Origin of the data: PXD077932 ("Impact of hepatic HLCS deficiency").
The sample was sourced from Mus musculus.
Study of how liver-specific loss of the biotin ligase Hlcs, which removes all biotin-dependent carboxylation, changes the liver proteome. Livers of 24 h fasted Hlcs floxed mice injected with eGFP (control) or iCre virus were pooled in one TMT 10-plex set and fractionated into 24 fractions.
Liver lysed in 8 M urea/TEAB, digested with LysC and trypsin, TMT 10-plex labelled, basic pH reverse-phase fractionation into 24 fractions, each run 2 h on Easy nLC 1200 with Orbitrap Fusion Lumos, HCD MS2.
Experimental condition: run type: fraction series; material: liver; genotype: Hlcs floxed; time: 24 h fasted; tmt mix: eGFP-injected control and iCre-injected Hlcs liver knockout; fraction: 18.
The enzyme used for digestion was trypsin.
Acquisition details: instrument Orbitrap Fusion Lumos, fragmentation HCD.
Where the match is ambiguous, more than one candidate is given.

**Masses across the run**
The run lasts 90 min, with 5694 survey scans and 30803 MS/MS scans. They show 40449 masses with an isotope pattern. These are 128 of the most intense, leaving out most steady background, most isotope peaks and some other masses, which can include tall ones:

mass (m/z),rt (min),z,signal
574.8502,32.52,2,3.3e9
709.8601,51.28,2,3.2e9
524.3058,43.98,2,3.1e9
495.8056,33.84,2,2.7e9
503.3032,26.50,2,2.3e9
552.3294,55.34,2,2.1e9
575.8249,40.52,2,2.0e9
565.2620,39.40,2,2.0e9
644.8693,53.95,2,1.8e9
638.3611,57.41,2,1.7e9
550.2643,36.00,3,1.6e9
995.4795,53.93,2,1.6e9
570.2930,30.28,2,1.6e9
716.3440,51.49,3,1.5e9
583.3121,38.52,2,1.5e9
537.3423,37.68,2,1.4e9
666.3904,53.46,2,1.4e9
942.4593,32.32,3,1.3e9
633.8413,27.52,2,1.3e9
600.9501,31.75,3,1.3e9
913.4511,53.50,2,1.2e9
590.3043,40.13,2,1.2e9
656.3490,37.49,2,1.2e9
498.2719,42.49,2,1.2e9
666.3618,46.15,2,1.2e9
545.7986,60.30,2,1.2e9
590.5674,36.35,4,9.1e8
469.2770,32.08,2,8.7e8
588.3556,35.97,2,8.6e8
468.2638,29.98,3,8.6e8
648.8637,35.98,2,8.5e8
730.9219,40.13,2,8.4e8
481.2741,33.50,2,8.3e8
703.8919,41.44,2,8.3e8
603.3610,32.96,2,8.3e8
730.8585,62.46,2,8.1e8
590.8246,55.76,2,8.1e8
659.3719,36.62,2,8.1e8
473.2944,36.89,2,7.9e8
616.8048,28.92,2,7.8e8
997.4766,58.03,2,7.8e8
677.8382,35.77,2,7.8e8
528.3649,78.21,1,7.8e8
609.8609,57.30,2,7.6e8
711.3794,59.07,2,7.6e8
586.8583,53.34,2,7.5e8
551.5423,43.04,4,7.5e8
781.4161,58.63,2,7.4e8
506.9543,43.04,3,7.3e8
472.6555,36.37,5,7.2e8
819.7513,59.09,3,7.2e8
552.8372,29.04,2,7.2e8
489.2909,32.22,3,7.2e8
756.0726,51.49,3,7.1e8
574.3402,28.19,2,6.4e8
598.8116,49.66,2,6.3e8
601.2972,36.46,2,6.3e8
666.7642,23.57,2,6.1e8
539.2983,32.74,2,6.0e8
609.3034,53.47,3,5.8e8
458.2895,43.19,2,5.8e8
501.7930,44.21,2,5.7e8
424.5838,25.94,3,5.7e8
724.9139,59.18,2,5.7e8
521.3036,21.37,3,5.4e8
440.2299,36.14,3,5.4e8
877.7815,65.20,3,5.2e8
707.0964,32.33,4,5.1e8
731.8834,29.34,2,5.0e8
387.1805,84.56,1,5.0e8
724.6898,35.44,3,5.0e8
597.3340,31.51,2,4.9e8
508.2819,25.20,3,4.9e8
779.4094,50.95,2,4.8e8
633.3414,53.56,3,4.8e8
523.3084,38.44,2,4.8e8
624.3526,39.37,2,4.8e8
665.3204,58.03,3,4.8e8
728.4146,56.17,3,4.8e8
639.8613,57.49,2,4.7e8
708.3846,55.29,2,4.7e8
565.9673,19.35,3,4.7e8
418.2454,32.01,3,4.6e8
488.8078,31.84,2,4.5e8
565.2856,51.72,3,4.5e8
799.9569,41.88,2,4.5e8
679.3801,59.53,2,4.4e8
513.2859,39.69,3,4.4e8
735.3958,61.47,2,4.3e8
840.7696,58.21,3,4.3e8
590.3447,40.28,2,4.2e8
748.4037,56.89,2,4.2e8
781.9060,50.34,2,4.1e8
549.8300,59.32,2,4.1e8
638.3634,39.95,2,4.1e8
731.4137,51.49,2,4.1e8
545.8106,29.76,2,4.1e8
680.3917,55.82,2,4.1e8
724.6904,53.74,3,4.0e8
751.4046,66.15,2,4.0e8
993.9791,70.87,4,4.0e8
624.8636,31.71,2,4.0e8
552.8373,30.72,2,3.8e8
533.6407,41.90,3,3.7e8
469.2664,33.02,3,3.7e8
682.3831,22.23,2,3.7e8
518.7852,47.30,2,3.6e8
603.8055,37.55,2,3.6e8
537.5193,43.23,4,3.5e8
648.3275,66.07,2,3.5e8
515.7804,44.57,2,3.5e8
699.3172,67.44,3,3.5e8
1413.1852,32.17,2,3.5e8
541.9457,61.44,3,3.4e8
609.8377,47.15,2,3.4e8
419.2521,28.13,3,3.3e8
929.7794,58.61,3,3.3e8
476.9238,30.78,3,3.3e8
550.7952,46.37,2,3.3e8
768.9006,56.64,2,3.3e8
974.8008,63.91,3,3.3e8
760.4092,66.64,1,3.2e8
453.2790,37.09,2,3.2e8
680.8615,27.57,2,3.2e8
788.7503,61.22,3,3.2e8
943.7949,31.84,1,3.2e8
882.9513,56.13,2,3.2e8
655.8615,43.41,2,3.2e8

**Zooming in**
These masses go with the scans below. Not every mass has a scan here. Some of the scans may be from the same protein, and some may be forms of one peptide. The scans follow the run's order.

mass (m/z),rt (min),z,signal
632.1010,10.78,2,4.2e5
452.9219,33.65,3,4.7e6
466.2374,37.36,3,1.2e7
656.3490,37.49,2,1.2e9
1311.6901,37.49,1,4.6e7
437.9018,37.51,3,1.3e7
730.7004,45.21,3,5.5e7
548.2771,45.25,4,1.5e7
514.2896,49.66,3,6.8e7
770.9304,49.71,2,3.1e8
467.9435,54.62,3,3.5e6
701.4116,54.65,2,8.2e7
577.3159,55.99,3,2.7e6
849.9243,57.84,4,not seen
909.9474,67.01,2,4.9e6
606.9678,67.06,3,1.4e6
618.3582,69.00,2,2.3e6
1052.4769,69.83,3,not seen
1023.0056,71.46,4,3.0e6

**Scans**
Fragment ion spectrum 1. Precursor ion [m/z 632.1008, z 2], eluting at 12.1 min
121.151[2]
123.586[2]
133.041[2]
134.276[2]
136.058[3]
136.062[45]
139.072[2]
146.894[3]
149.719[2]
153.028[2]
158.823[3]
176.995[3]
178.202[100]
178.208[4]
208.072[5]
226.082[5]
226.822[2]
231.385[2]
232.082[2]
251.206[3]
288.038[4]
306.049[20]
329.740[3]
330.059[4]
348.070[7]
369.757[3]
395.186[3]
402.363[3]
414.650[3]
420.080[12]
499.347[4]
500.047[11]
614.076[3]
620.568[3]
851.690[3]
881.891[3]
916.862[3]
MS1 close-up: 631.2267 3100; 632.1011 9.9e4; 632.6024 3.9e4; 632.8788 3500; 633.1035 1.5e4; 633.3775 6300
ID: unassigned

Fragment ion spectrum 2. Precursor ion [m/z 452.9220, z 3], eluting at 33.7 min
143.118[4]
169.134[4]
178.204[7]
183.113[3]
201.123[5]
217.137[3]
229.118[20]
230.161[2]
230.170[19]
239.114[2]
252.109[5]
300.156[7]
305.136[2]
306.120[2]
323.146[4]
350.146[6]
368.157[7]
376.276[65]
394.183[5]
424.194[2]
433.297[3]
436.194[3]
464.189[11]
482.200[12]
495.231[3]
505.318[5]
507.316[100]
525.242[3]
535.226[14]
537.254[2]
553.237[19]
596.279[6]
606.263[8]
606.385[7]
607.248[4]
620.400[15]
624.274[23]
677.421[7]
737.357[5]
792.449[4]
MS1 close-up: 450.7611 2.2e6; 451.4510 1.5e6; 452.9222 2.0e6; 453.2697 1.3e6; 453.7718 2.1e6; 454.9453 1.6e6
ID: ETHNAAIIMK(+229.16) [near certain]
From: Glia maturation factor beta (Gmfb, Q9CQI3)
Marked peaks: 376.28 y1 +K(+229.16); 507.32 y2 +M; 620.40 y3 +I; 368.16 b3 +ETH; 482.20 b4 +N; 553.24 b5 +A; 624.27 b6 +A; 737.36 b7 +I; 350.15 b3-18; 464.19 b4-18; 535.23 b5-18; 606.26 b6-18; 607.25 b6-17; 525.24 a5; 596.28 a6; 239.11 internal TH; 252.11 internal HN; 323.15 internal HNA; 394.18 internal HNAA; 424.19 internal THNA; 230.17 whole tag

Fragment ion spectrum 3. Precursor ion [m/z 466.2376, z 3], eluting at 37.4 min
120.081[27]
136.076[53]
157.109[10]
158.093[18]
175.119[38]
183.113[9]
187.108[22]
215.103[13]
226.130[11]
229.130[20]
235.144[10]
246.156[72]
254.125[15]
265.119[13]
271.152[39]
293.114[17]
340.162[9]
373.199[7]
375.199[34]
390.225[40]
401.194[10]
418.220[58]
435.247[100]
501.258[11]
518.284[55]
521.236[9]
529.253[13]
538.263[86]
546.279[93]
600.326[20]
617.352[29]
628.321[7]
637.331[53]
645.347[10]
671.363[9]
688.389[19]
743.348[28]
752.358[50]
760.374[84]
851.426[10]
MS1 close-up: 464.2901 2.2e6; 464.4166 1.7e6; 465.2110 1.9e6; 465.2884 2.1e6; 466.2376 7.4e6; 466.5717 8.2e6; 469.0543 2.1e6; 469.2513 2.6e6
ID: RNFQVDVYEAR [near certain]
From: Kynurenine 3-monooxygenase (Kmo, Q91WN4)
Marked peaks: 175.12 y1 +R; 246.16 y2 +A; 375.20 y3 +E; 538.26 y4 +Y; 637.33 y5 +V; 752.36 y6 +D; 851.43 y7 +V; 271.15 b2 +RN; 418.22 b3 +F; 546.28 b4 +Q; 645.35 b5 +V; 760.37 b6 +D; 157.11 y1-18; 158.09 y1-17; 229.13 y2-17; 521.24 y4-17; 254.13 b2-17; 401.19 b3-17; 529.25 b4-17; 628.32 b5-17; 743.35 b6-17; 390.23 a3; 518.28 a4; 617.35 a5; 187.11 internal VD-28; 215.10 internal VD; 265.12 internal YE-28; 293.11 internal YE; 120.08 immonium F; 136.08 immonium Y

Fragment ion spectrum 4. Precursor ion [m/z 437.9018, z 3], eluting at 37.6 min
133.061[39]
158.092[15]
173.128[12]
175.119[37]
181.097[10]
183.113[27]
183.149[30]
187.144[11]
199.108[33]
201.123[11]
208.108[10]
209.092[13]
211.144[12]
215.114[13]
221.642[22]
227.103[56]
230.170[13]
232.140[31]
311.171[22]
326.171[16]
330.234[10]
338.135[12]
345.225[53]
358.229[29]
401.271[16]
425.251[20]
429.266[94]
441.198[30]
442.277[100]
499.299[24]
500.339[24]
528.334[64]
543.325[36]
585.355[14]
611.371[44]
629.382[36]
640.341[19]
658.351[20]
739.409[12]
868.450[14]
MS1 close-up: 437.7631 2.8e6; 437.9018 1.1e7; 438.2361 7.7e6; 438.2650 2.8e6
ID: VTQPEVDTPLGR [near certain]
From: Carboxylesterase 3A (Ces3a, Q63880)
Marked peaks: 175.12 y1 +R; 232.14 y2 +G; 345.23 y3 +L; 442.28 y4 +P; 221.64 y4(2+); 543.33 y5 +T; 658.35 y6 +D; 201.12 b2 +VT; 158.09 y1-17; 215.11 y2-17; 425.25 y4-17; 640.34 y6-18; 739.41 y7-18; 868.45 y8-18; 183.11 b2-18; 311.17 b3-18; 173.13 a2; 181.10 internal TP-18; 183.15 internal PL-28; 199.11 internal TP; 209.09 internal PE-18; 211.14 internal PL; 227.10 internal PE; 326.17 internal PEV; 441.20 internal PEVD

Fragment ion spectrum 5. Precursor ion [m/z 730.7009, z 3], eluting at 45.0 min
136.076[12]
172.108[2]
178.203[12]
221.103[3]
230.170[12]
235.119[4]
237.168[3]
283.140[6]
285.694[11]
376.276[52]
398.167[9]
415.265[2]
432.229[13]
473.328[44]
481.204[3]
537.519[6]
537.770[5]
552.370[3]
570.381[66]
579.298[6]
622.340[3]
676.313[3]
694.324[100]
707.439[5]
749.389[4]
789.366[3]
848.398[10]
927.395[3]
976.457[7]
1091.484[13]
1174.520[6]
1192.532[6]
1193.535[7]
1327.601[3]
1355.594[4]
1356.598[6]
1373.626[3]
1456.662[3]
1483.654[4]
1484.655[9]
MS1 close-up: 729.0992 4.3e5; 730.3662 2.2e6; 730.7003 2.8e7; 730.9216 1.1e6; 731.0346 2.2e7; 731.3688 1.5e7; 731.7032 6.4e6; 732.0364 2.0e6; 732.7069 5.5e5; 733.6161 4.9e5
ID: (+229.16)-SDFDPGQDTYQHPPK(+229.16) [near certain]
From: Aconitate hydratase, mitochondrial (Aco2, Q99KI0)
Marked peaks: 376.28 y1 +K(+229.16); 473.33 y2 +P; 237.17 y2(2+); 570.38 y3 +P; 285.69 y3(2+); 707.44 y4 +H; 432.23 b2 +(+229.16)-SD; 579.30 b3 +F; 694.32 b4 +D; 848.40 b6 +PG; 976.46 b7 +Q; 1091.48 b8 +D; 1192.53 b9 +T; 1355.59 b10 +Y; 1483.65 b11 +Q; 552.37 y3-18; 676.31 b4-18; 1174.52 b9-18; 1327.60 a10; 235.12 internal HP; 283.14 internal PGQ; 398.17 internal DPGQ; 136.08 immonium Y; 230.17 whole tag; 1193.54 b9 iso1; 1356.60 b10 iso1

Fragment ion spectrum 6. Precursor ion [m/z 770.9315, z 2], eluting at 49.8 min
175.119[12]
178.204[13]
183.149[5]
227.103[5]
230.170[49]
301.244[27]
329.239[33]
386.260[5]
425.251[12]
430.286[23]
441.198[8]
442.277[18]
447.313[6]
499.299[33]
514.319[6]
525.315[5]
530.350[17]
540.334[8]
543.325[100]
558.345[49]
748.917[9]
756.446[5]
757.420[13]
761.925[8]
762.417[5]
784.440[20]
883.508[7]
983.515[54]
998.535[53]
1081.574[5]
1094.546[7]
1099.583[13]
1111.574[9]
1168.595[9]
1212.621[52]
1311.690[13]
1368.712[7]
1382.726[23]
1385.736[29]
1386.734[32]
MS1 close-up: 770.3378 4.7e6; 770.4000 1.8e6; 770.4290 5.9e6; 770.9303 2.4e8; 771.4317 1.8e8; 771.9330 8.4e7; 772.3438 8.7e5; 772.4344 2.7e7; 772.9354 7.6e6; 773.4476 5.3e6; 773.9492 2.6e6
Against scan 4, the neutral mass is about 229.16 Da heavier. The peaks in common include that scan's y1, y4 and y5. Shifted by that mass: that scan's b2 to 430.29.
ID: (+229.16)-VTQPEVDTPLGR [near certain]
From: Carboxylesterase 3A (Ces3a, Q63880)
Marked peaks: 175.12 y1 +R; 442.28 y4 +PLG; 543.33 y5 +T; 757.42 y7 +VD; 983.52 y9 +PE; 1111.57 y10 +Q; 1212.62 y11 +T; 329.24 b1 +(+229.16)-V; 430.29 b2 +T; 558.35 b3 +Q; 784.44 b5 +PE; 883.51 b6 +V; 998.54 b7 +D; 1099.58 b8 +T; 425.25 y4-17; 525.32 y5-18; 1094.55 y10-17; 540.33 b3-18; 1081.57 b8-18; 301.24 a1; 530.35 a3; 756.45 a5; 761.93 p-18(2+); 762.42 p-17(2+); 227.10 internal PE; 441.20 internal PEVD; 230.17 whole tag

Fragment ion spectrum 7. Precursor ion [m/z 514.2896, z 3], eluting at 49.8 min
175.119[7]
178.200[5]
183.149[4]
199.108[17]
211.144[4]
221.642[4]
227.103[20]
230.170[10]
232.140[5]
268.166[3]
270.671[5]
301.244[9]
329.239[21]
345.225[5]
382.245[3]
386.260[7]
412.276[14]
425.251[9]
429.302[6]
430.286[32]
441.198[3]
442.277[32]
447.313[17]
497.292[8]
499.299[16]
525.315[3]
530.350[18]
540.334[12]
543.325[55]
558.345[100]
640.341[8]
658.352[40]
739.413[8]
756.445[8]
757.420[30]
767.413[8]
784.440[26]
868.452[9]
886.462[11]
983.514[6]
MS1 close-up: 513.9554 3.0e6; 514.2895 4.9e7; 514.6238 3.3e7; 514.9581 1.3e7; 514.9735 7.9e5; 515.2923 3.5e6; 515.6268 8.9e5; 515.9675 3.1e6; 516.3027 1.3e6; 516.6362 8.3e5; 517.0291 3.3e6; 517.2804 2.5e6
The same neutral mass as scan 6, in a different charge state and at about the same time. Shared peaks include scan 6's b2, b3, b5, y1, y4, y5, y7 and y9.
ID: (+229.16)-VTQPEVDTPLGR [near certain]
From: Carboxylesterase 3A (Ces3a, Q63880)
Marked peaks: 175.12 y1 +R; 232.14 y2 +G; 345.23 y3 +L; 442.28 y4 +P; 221.64 y4(2+); 543.33 y5 +T; 658.35 y6 +D; 757.42 y7 +V; 886.46 y8 +E; 983.51 y9 +P; 329.24 b1 +(+229.16)-V; 430.29 b2 +T; 558.35 b3 +Q; 784.44 b5 +PE; 425.25 y4-17; 525.32 y5-18; 640.34 y6-18; 739.41 y7-18; 868.45 y8-18; 412.28 b2-18; 540.33 b3-18; 767.41 b5-17; 301.24 a1; 530.35 a3; 756.45 a5; 183.15 internal PL-28; 199.11 internal TP; 211.14 internal PL; 227.10 internal PE; 268.17 internal PLG; 441.20 internal PEVD; 230.17 whole tag

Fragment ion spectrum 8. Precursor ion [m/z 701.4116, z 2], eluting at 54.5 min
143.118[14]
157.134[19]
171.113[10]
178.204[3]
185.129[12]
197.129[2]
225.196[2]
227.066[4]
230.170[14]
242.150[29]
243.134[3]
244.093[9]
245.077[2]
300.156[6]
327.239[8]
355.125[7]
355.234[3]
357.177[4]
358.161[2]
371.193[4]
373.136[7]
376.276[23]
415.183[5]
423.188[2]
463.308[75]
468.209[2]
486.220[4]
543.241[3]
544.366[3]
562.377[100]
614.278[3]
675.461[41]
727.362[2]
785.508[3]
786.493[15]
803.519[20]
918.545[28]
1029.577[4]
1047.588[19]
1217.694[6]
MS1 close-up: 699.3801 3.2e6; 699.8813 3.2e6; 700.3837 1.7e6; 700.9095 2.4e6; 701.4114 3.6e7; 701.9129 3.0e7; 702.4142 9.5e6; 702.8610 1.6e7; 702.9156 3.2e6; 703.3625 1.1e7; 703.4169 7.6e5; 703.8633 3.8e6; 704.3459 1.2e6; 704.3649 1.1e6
ID: AIGLEDQIVSK(+229.16) [near certain]
From: Kynurenine 3-monooxygenase (Kmo, Q91WN4)
Marked peaks: 376.28 y1 +K(+229.16); 463.31 y2 +S; 562.38 y3 +V; 675.46 y4 +I; 803.52 y5 +Q; 918.55 y6 +D; 1047.59 y7 +E; 1217.69 y9 +GL; 185.13 b2 +AI; 242.15 b3 +G; 355.23 b4 +L; 727.36 b7 +EDQ; 544.37 y3-18; 785.51 y5-18; 786.49 y5-17; 1029.58 y7-18; 157.13 a2; 327.24 a4; 143.12 internal IG-28; 171.11 internal IG; 227.07 internal ED-18; 243.13 internal LE; 244.09 internal DQ; 245.08 internal ED; 300.16 internal GLE; 355.13 internal EDQ-18; 357.18 internal DQI; 358.16 internal LED; 373.14 internal EDQ; 415.18 internal GLED; 486.22 internal LEDQ; 230.17 whole tag

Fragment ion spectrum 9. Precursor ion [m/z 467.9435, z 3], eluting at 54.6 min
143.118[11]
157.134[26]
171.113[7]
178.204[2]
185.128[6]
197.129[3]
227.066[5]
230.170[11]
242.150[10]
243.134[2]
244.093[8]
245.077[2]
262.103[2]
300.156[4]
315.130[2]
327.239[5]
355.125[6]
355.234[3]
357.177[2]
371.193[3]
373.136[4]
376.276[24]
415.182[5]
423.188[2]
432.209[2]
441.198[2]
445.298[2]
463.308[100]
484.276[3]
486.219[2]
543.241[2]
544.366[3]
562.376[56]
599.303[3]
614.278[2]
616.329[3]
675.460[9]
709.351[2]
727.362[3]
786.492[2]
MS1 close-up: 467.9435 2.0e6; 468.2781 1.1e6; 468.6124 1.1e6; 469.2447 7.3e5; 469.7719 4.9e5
Same neutral mass as scan 8, in a different charge state and at about the same time. Recurring here: that scan's b2, b3, b4, b7, y1, y2, y3 and y4.
ID: AIGLEDQIVSK(+229.16) [near certain]
From: Kynurenine 3-monooxygenase (Kmo, Q91WN4)
Marked peaks: 376.28 y1 +K(+229.16); 463.31 y2 +S; 562.38 y3 +V; 675.46 y4 +I; 185.13 b2 +AI; 242.15 b3 +G; 355.23 b4 +L; 484.28 b5 +E; 599.30 b6 +D; 727.36 b7 +Q; 445.30 y2-18; 544.37 y3-18; 786.49 y5-17; 709.35 b7-18; 157.13 a2; 327.24 a4; 143.12 internal IG-28; 171.11 internal IG; 227.07 internal ED-18; 243.13 internal LE; 244.09 internal DQ; 245.08 internal ED; 300.16 internal GLE; 355.13 internal EDQ-18; 357.18 internal DQI; 373.14 internal EDQ; 415.18 internal GLED; 486.22 internal LEDQ; 230.17 whole tag

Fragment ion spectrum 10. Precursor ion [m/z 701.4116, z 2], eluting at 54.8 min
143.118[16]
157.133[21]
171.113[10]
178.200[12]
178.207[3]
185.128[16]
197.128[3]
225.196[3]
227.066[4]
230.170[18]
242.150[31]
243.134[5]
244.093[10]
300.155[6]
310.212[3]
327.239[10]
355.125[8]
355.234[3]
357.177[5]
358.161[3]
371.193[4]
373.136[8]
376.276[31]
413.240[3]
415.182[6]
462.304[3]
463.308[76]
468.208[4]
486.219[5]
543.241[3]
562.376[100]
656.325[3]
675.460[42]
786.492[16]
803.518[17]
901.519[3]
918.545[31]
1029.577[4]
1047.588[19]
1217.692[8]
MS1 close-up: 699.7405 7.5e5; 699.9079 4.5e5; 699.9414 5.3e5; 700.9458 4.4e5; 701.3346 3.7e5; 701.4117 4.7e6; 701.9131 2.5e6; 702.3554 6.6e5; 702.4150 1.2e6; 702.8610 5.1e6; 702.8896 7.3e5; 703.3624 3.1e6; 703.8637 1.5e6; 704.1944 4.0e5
Same precursor as scan 8 and at about the same time. The peaks in common include that scan's y1, y2, y3, y4, y5, y6, y7 and y9.
ID: AIGLEDQIVSK(+229.16) [near certain]
From: Kynurenine 3-monooxygenase (Kmo, Q91WN4)
Marked peaks: 376.28 y1 +K(+229.16); 463.31 y2 +S; 562.38 y3 +V; 675.46 y4 +I; 803.52 y5 +Q; 918.55 y6 +D; 1047.59 y7 +E; 1217.69 y9 +GL; 185.13 b2 +AI; 242.15 b3 +G; 355.23 b4 +L; 786.49 y5-17; 901.52 y6-17; 1029.58 y7-18; 157.13 a2; 327.24 a4; 143.12 internal IG-28; 171.11 internal IG; 243.13 internal LE; 244.09 internal DQ; 300.16 internal GLE; 355.13 internal EDQ-18; 357.18 internal DQI; 358.16 internal LED; 373.14 internal EDQ; 413.24 internal IGLE; 415.18 internal GLED; 486.22 internal LEDQ; 230.17 whole tag

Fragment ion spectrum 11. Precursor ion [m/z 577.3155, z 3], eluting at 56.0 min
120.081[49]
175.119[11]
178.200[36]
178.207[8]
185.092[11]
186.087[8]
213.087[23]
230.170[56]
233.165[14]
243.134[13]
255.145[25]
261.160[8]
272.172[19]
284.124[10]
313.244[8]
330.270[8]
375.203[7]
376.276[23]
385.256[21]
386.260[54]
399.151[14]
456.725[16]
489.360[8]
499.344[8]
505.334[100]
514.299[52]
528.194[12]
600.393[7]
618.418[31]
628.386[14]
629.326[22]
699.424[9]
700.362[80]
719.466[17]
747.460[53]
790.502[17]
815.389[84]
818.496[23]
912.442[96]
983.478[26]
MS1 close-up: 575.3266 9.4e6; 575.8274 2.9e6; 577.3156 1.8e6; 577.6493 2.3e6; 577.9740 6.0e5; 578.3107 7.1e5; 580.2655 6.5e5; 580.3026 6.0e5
ID: FK(+229.16)LEAPDADELPR [near certain]
From: Aconitate hydratase, mitochondrial (Aco2, Q99KI0)
Marked peaks: 175.12 y1 +R; 272.17 y2 +P; 385.26 y3 +L; 514.30 y4 +E; 629.33 y5 +D; 700.36 y6 +A; 815.39 y7 +D; 912.44 y8 +P; 456.73 y8(2+); 983.48 y9 +A; 505.33 b2 +FK(+229.16); 618.42 b3 +L; 747.46 b4 +E; 818.50 b5 +A; 255.15 y2-17; 719.47 a4; 790.50 a5; 185.09 internal PD-28; 213.09 internal PD; 243.13 internal LE; 284.12 internal APD; 399.15 internal PDAD; 528.19 internal PDADE; 600.39 internal K(+229.16)LE; 120.08 immonium F; 230.17 whole tag

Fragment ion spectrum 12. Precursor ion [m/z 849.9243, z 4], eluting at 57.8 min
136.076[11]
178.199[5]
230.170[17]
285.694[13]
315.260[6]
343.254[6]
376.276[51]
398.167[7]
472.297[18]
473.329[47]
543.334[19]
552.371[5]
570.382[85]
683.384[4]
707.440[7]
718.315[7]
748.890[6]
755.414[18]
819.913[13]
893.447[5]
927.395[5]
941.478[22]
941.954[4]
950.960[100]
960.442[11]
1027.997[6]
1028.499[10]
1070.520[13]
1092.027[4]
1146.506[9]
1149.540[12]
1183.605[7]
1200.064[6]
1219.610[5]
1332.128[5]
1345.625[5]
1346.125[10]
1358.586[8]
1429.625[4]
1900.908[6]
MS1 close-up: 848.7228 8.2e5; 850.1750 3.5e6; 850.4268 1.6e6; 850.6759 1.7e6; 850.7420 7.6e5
Against scan 5, this peptide measures about 1206.59 Da heavier. Recurring here: that scan's y1, y2, y3, y3(2+) and y4. Moved by the same mass: scan 5's b4 to 1900.91 (b15 here).
ID: (+229.16)-LEAPDADELPRSDFDPGQDTYQHPPK(+229.16) [near certain]
From: Aconitate hydratase, mitochondrial (Aco2, Q99KI0)
Marked peaks: 376.28 y1 +K(+229.16); 473.33 y2 +P; 570.38 y3 +P; 285.69 y3(2+); 707.44 y4 +H; 748.89 y11(2+); 343.25 b1 +(+229.16)-L; 472.30 b2 +E; 543.33 b3 +A; 755.41 b5 +PD; 941.48 b7 +AD; 1070.52 b8 +E; 1183.61 b9 +L; 819.91 b13(2+); 893.45 b14(2+) +F; 1900.91 b15 +D; 950.96 b15(2+); 1028.00 b17(2+) +PG; 1092.03 b18(2+) +Q; 1149.54 b19(2+) +D; 1200.06 b20(2+) +T; 1345.63 b22(2+) +YQ; 552.37 y3-18; 1219.61 y19-18(2+); 941.95 b15-18(2+); 315.26 a1; 398.17 internal DPGQ; 718.32 internal PRSDFD; 136.08 immonium Y; 230.17 whole tag; 1028.50 b17(2+) iso1; 1346.13 b22(2+) iso1

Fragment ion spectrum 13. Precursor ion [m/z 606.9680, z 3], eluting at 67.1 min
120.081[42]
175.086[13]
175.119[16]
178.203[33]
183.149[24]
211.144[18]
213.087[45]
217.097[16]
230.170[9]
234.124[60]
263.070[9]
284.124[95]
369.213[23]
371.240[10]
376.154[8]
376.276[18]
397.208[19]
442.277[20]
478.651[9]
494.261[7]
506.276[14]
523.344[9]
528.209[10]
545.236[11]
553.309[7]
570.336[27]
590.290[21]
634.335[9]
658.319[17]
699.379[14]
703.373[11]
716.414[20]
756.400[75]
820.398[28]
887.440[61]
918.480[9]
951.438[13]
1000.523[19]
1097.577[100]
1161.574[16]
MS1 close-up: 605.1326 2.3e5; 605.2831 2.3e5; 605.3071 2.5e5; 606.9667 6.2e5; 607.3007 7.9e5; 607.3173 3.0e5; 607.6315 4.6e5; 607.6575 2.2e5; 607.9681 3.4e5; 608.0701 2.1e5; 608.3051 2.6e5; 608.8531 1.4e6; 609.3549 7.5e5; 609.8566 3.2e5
ID: NFPDAIPLMGEQALM(+15.99)R [very likely]
From: Kynurenine 3-monooxygenase (Kmo, Q91WN4)
Marked peaks: 175.12 y1 +R; 506.28 y4 +ALM(+15.99); 634.34 y5 +Q; 820.40 y7 +GE; 951.44 y8 +M; 1161.57 y10 +PL; 545.24 b5; 658.32 b6 +I; 371.24 y3-64; 442.28 y4-64; 570.34 y5-64; 699.38 y6-64; 756.40 y7-64; 887.44 y8-64; 1000.52 y9-64; 1097.58 y10-64; 528.21 b5-17; 234.12 a2; 284.12 internal PDA; 397.21 internal PDAI; 494.26 internal PDAIP; 120.08 immonium F

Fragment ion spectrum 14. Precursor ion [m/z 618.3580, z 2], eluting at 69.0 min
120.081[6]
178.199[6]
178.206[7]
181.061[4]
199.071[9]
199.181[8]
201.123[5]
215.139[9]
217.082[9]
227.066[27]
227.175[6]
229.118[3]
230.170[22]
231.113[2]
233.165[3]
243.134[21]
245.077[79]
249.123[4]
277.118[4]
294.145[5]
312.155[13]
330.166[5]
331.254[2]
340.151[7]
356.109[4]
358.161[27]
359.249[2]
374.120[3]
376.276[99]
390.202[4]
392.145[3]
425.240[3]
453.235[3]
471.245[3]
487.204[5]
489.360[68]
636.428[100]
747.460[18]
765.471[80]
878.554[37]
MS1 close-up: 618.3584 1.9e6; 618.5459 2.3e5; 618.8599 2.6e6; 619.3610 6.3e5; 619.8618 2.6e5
ID: EDILEFIK(+229.16) [near certain]
From: Cullin-5 (Cul5, Q9D5V5)
Marked peaks: 376.28 y1 +K(+229.16); 489.36 y2 +I; 636.43 y3 +F; 765.47 y4 +E; 878.55 y5 +L; 245.08 b2 +ED; 358.16 b3 +I; 471.25 b4 +L; 359.25 y1-17; 747.46 y4-18; 227.07 b2-18; 340.15 b3-18; 453.24 b4-18; 217.08 a2; 330.17 a3; 199.18 internal IL-28; 201.12 internal DI-28; 215.14 internal LE-28; 227.18 internal IL; 229.12 internal DI; 243.13 internal LE; 249.12 internal EF-28; 277.12 internal EF; 390.20 internal LEF; 120.08 immonium F; 230.17 whole tag

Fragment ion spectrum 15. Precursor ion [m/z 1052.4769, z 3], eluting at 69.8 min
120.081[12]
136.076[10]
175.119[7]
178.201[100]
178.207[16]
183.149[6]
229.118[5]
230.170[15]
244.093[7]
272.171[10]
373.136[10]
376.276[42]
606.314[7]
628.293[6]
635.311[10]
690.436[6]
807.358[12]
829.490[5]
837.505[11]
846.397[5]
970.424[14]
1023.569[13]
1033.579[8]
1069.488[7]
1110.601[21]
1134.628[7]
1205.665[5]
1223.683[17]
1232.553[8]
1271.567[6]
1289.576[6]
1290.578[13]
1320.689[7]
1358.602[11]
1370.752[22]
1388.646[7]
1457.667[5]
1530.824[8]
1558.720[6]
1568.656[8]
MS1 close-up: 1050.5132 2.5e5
ID: no reliable match

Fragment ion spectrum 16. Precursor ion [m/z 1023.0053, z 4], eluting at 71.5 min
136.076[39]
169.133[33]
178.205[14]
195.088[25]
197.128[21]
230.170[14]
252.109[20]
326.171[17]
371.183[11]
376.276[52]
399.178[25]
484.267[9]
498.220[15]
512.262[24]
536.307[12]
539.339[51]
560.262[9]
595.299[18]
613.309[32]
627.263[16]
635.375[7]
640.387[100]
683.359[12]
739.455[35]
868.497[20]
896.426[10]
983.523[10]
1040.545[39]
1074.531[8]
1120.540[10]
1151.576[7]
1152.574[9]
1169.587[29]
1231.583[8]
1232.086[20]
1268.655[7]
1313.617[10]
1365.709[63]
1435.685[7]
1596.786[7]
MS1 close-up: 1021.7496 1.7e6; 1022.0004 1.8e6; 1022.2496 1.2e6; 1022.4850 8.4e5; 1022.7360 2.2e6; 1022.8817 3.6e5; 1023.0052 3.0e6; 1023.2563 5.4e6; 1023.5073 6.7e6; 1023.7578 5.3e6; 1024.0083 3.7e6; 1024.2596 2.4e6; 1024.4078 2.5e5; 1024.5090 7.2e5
ID: GHGFITPADGGPDIFLHISDVEGEYVPVEGDEVTYK(+229.16) [very likely]
From: Calcium-regulated heat stable protein 1 (Carhsp1, Q9CR86)
Marked peaks: 376.28 y1 +K(+229.16); 539.34 y2 +Y; 640.39 y3 +T; 739.46 y4 +V; 868.50 y5 +E; 983.52 y6 +D; 1040.55 y7 +G; 1169.59 y8 +E; 1268.66 y9 +V; 1365.71 y10 +P; 683.36 y10(2+); 195.09 b2 +GH; 252.11 b3 +G; 399.18 b4 +F; 512.26 b5 +I; 613.31 b6 +T; 896.43 b9 +PAD; 1231.58 b24(2+); 1151.58 y8-18; 595.30 b6-18; 371.18 a4; 484.27 a5; 169.13 internal VP-28; 197.13 internal VP; 326.17 internal PDI; 498.22 internal PVEGD; 627.26 internal PVEGDE; 136.08 immonium Y; 230.17 whole tag; 1152.57 y8-18 iso1; 1232.09 b24(2+) iso1

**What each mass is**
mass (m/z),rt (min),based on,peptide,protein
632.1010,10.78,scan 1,unknown,-
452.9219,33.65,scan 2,ETHNAAIIMK(+229.16),Gmfb
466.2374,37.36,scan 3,RNFQVDVYEAR,Kmo
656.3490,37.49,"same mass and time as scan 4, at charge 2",VTQPEVDTPLGR,Ces3a
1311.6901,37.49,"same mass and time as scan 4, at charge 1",VTQPEVDTPLGR,Ces3a
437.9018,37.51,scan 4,VTQPEVDTPLGR,Ces3a
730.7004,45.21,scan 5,(+229.16)-SDFDPGQDTYQHPPK(+229.16),Aco2
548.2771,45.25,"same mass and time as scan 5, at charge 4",(+229.16)-SDFDPGQDTYQHPPK(+229.16),Aco2
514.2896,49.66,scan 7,(+229.16)-VTQPEVDTPLGR,Ces3a
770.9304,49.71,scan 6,(+229.16)-VTQPEVDTPLGR,Ces3a
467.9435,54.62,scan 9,AIGLEDQIVSK(+229.16),Kmo
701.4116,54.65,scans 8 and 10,AIGLEDQIVSK(+229.16),Kmo
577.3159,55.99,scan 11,FK(+229.16)LEAPDADELPR,Aco2
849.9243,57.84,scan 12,(+229.16)-LEAPDADELPRSDFDPGQDTYQHPPK(+229.16),Aco2
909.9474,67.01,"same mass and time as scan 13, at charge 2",NFPDAIPLMGEQALM(+15.99)R,Kmo
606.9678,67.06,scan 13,NFPDAIPLMGEQALM(+15.99)R,Kmo
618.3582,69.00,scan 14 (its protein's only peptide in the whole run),EDILEFIK(+229.16),Cul5 (rests on one peptide)
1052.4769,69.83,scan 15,unknown,-
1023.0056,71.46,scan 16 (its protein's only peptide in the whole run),GHGFITPADGGPDIFLHISDVEGEYVPVEGDEVTYK(+229.16),Carhsp1 (rests on one peptide)

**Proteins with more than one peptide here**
- Scans 3, 8, 9, 10 and 13: 3 peptides of Kynurenine 3-monooxygenase (Kmo, Q91WN4). These scans cover residues 30-40, 68-78 and 260-275 of its 479 residues.
- Scans 5, 11 and 12: 3 peptides of Aconitate hydratase, mitochondrial (Aco2, Q99KI0). These scans cover residues 522-549 of its 780 residues.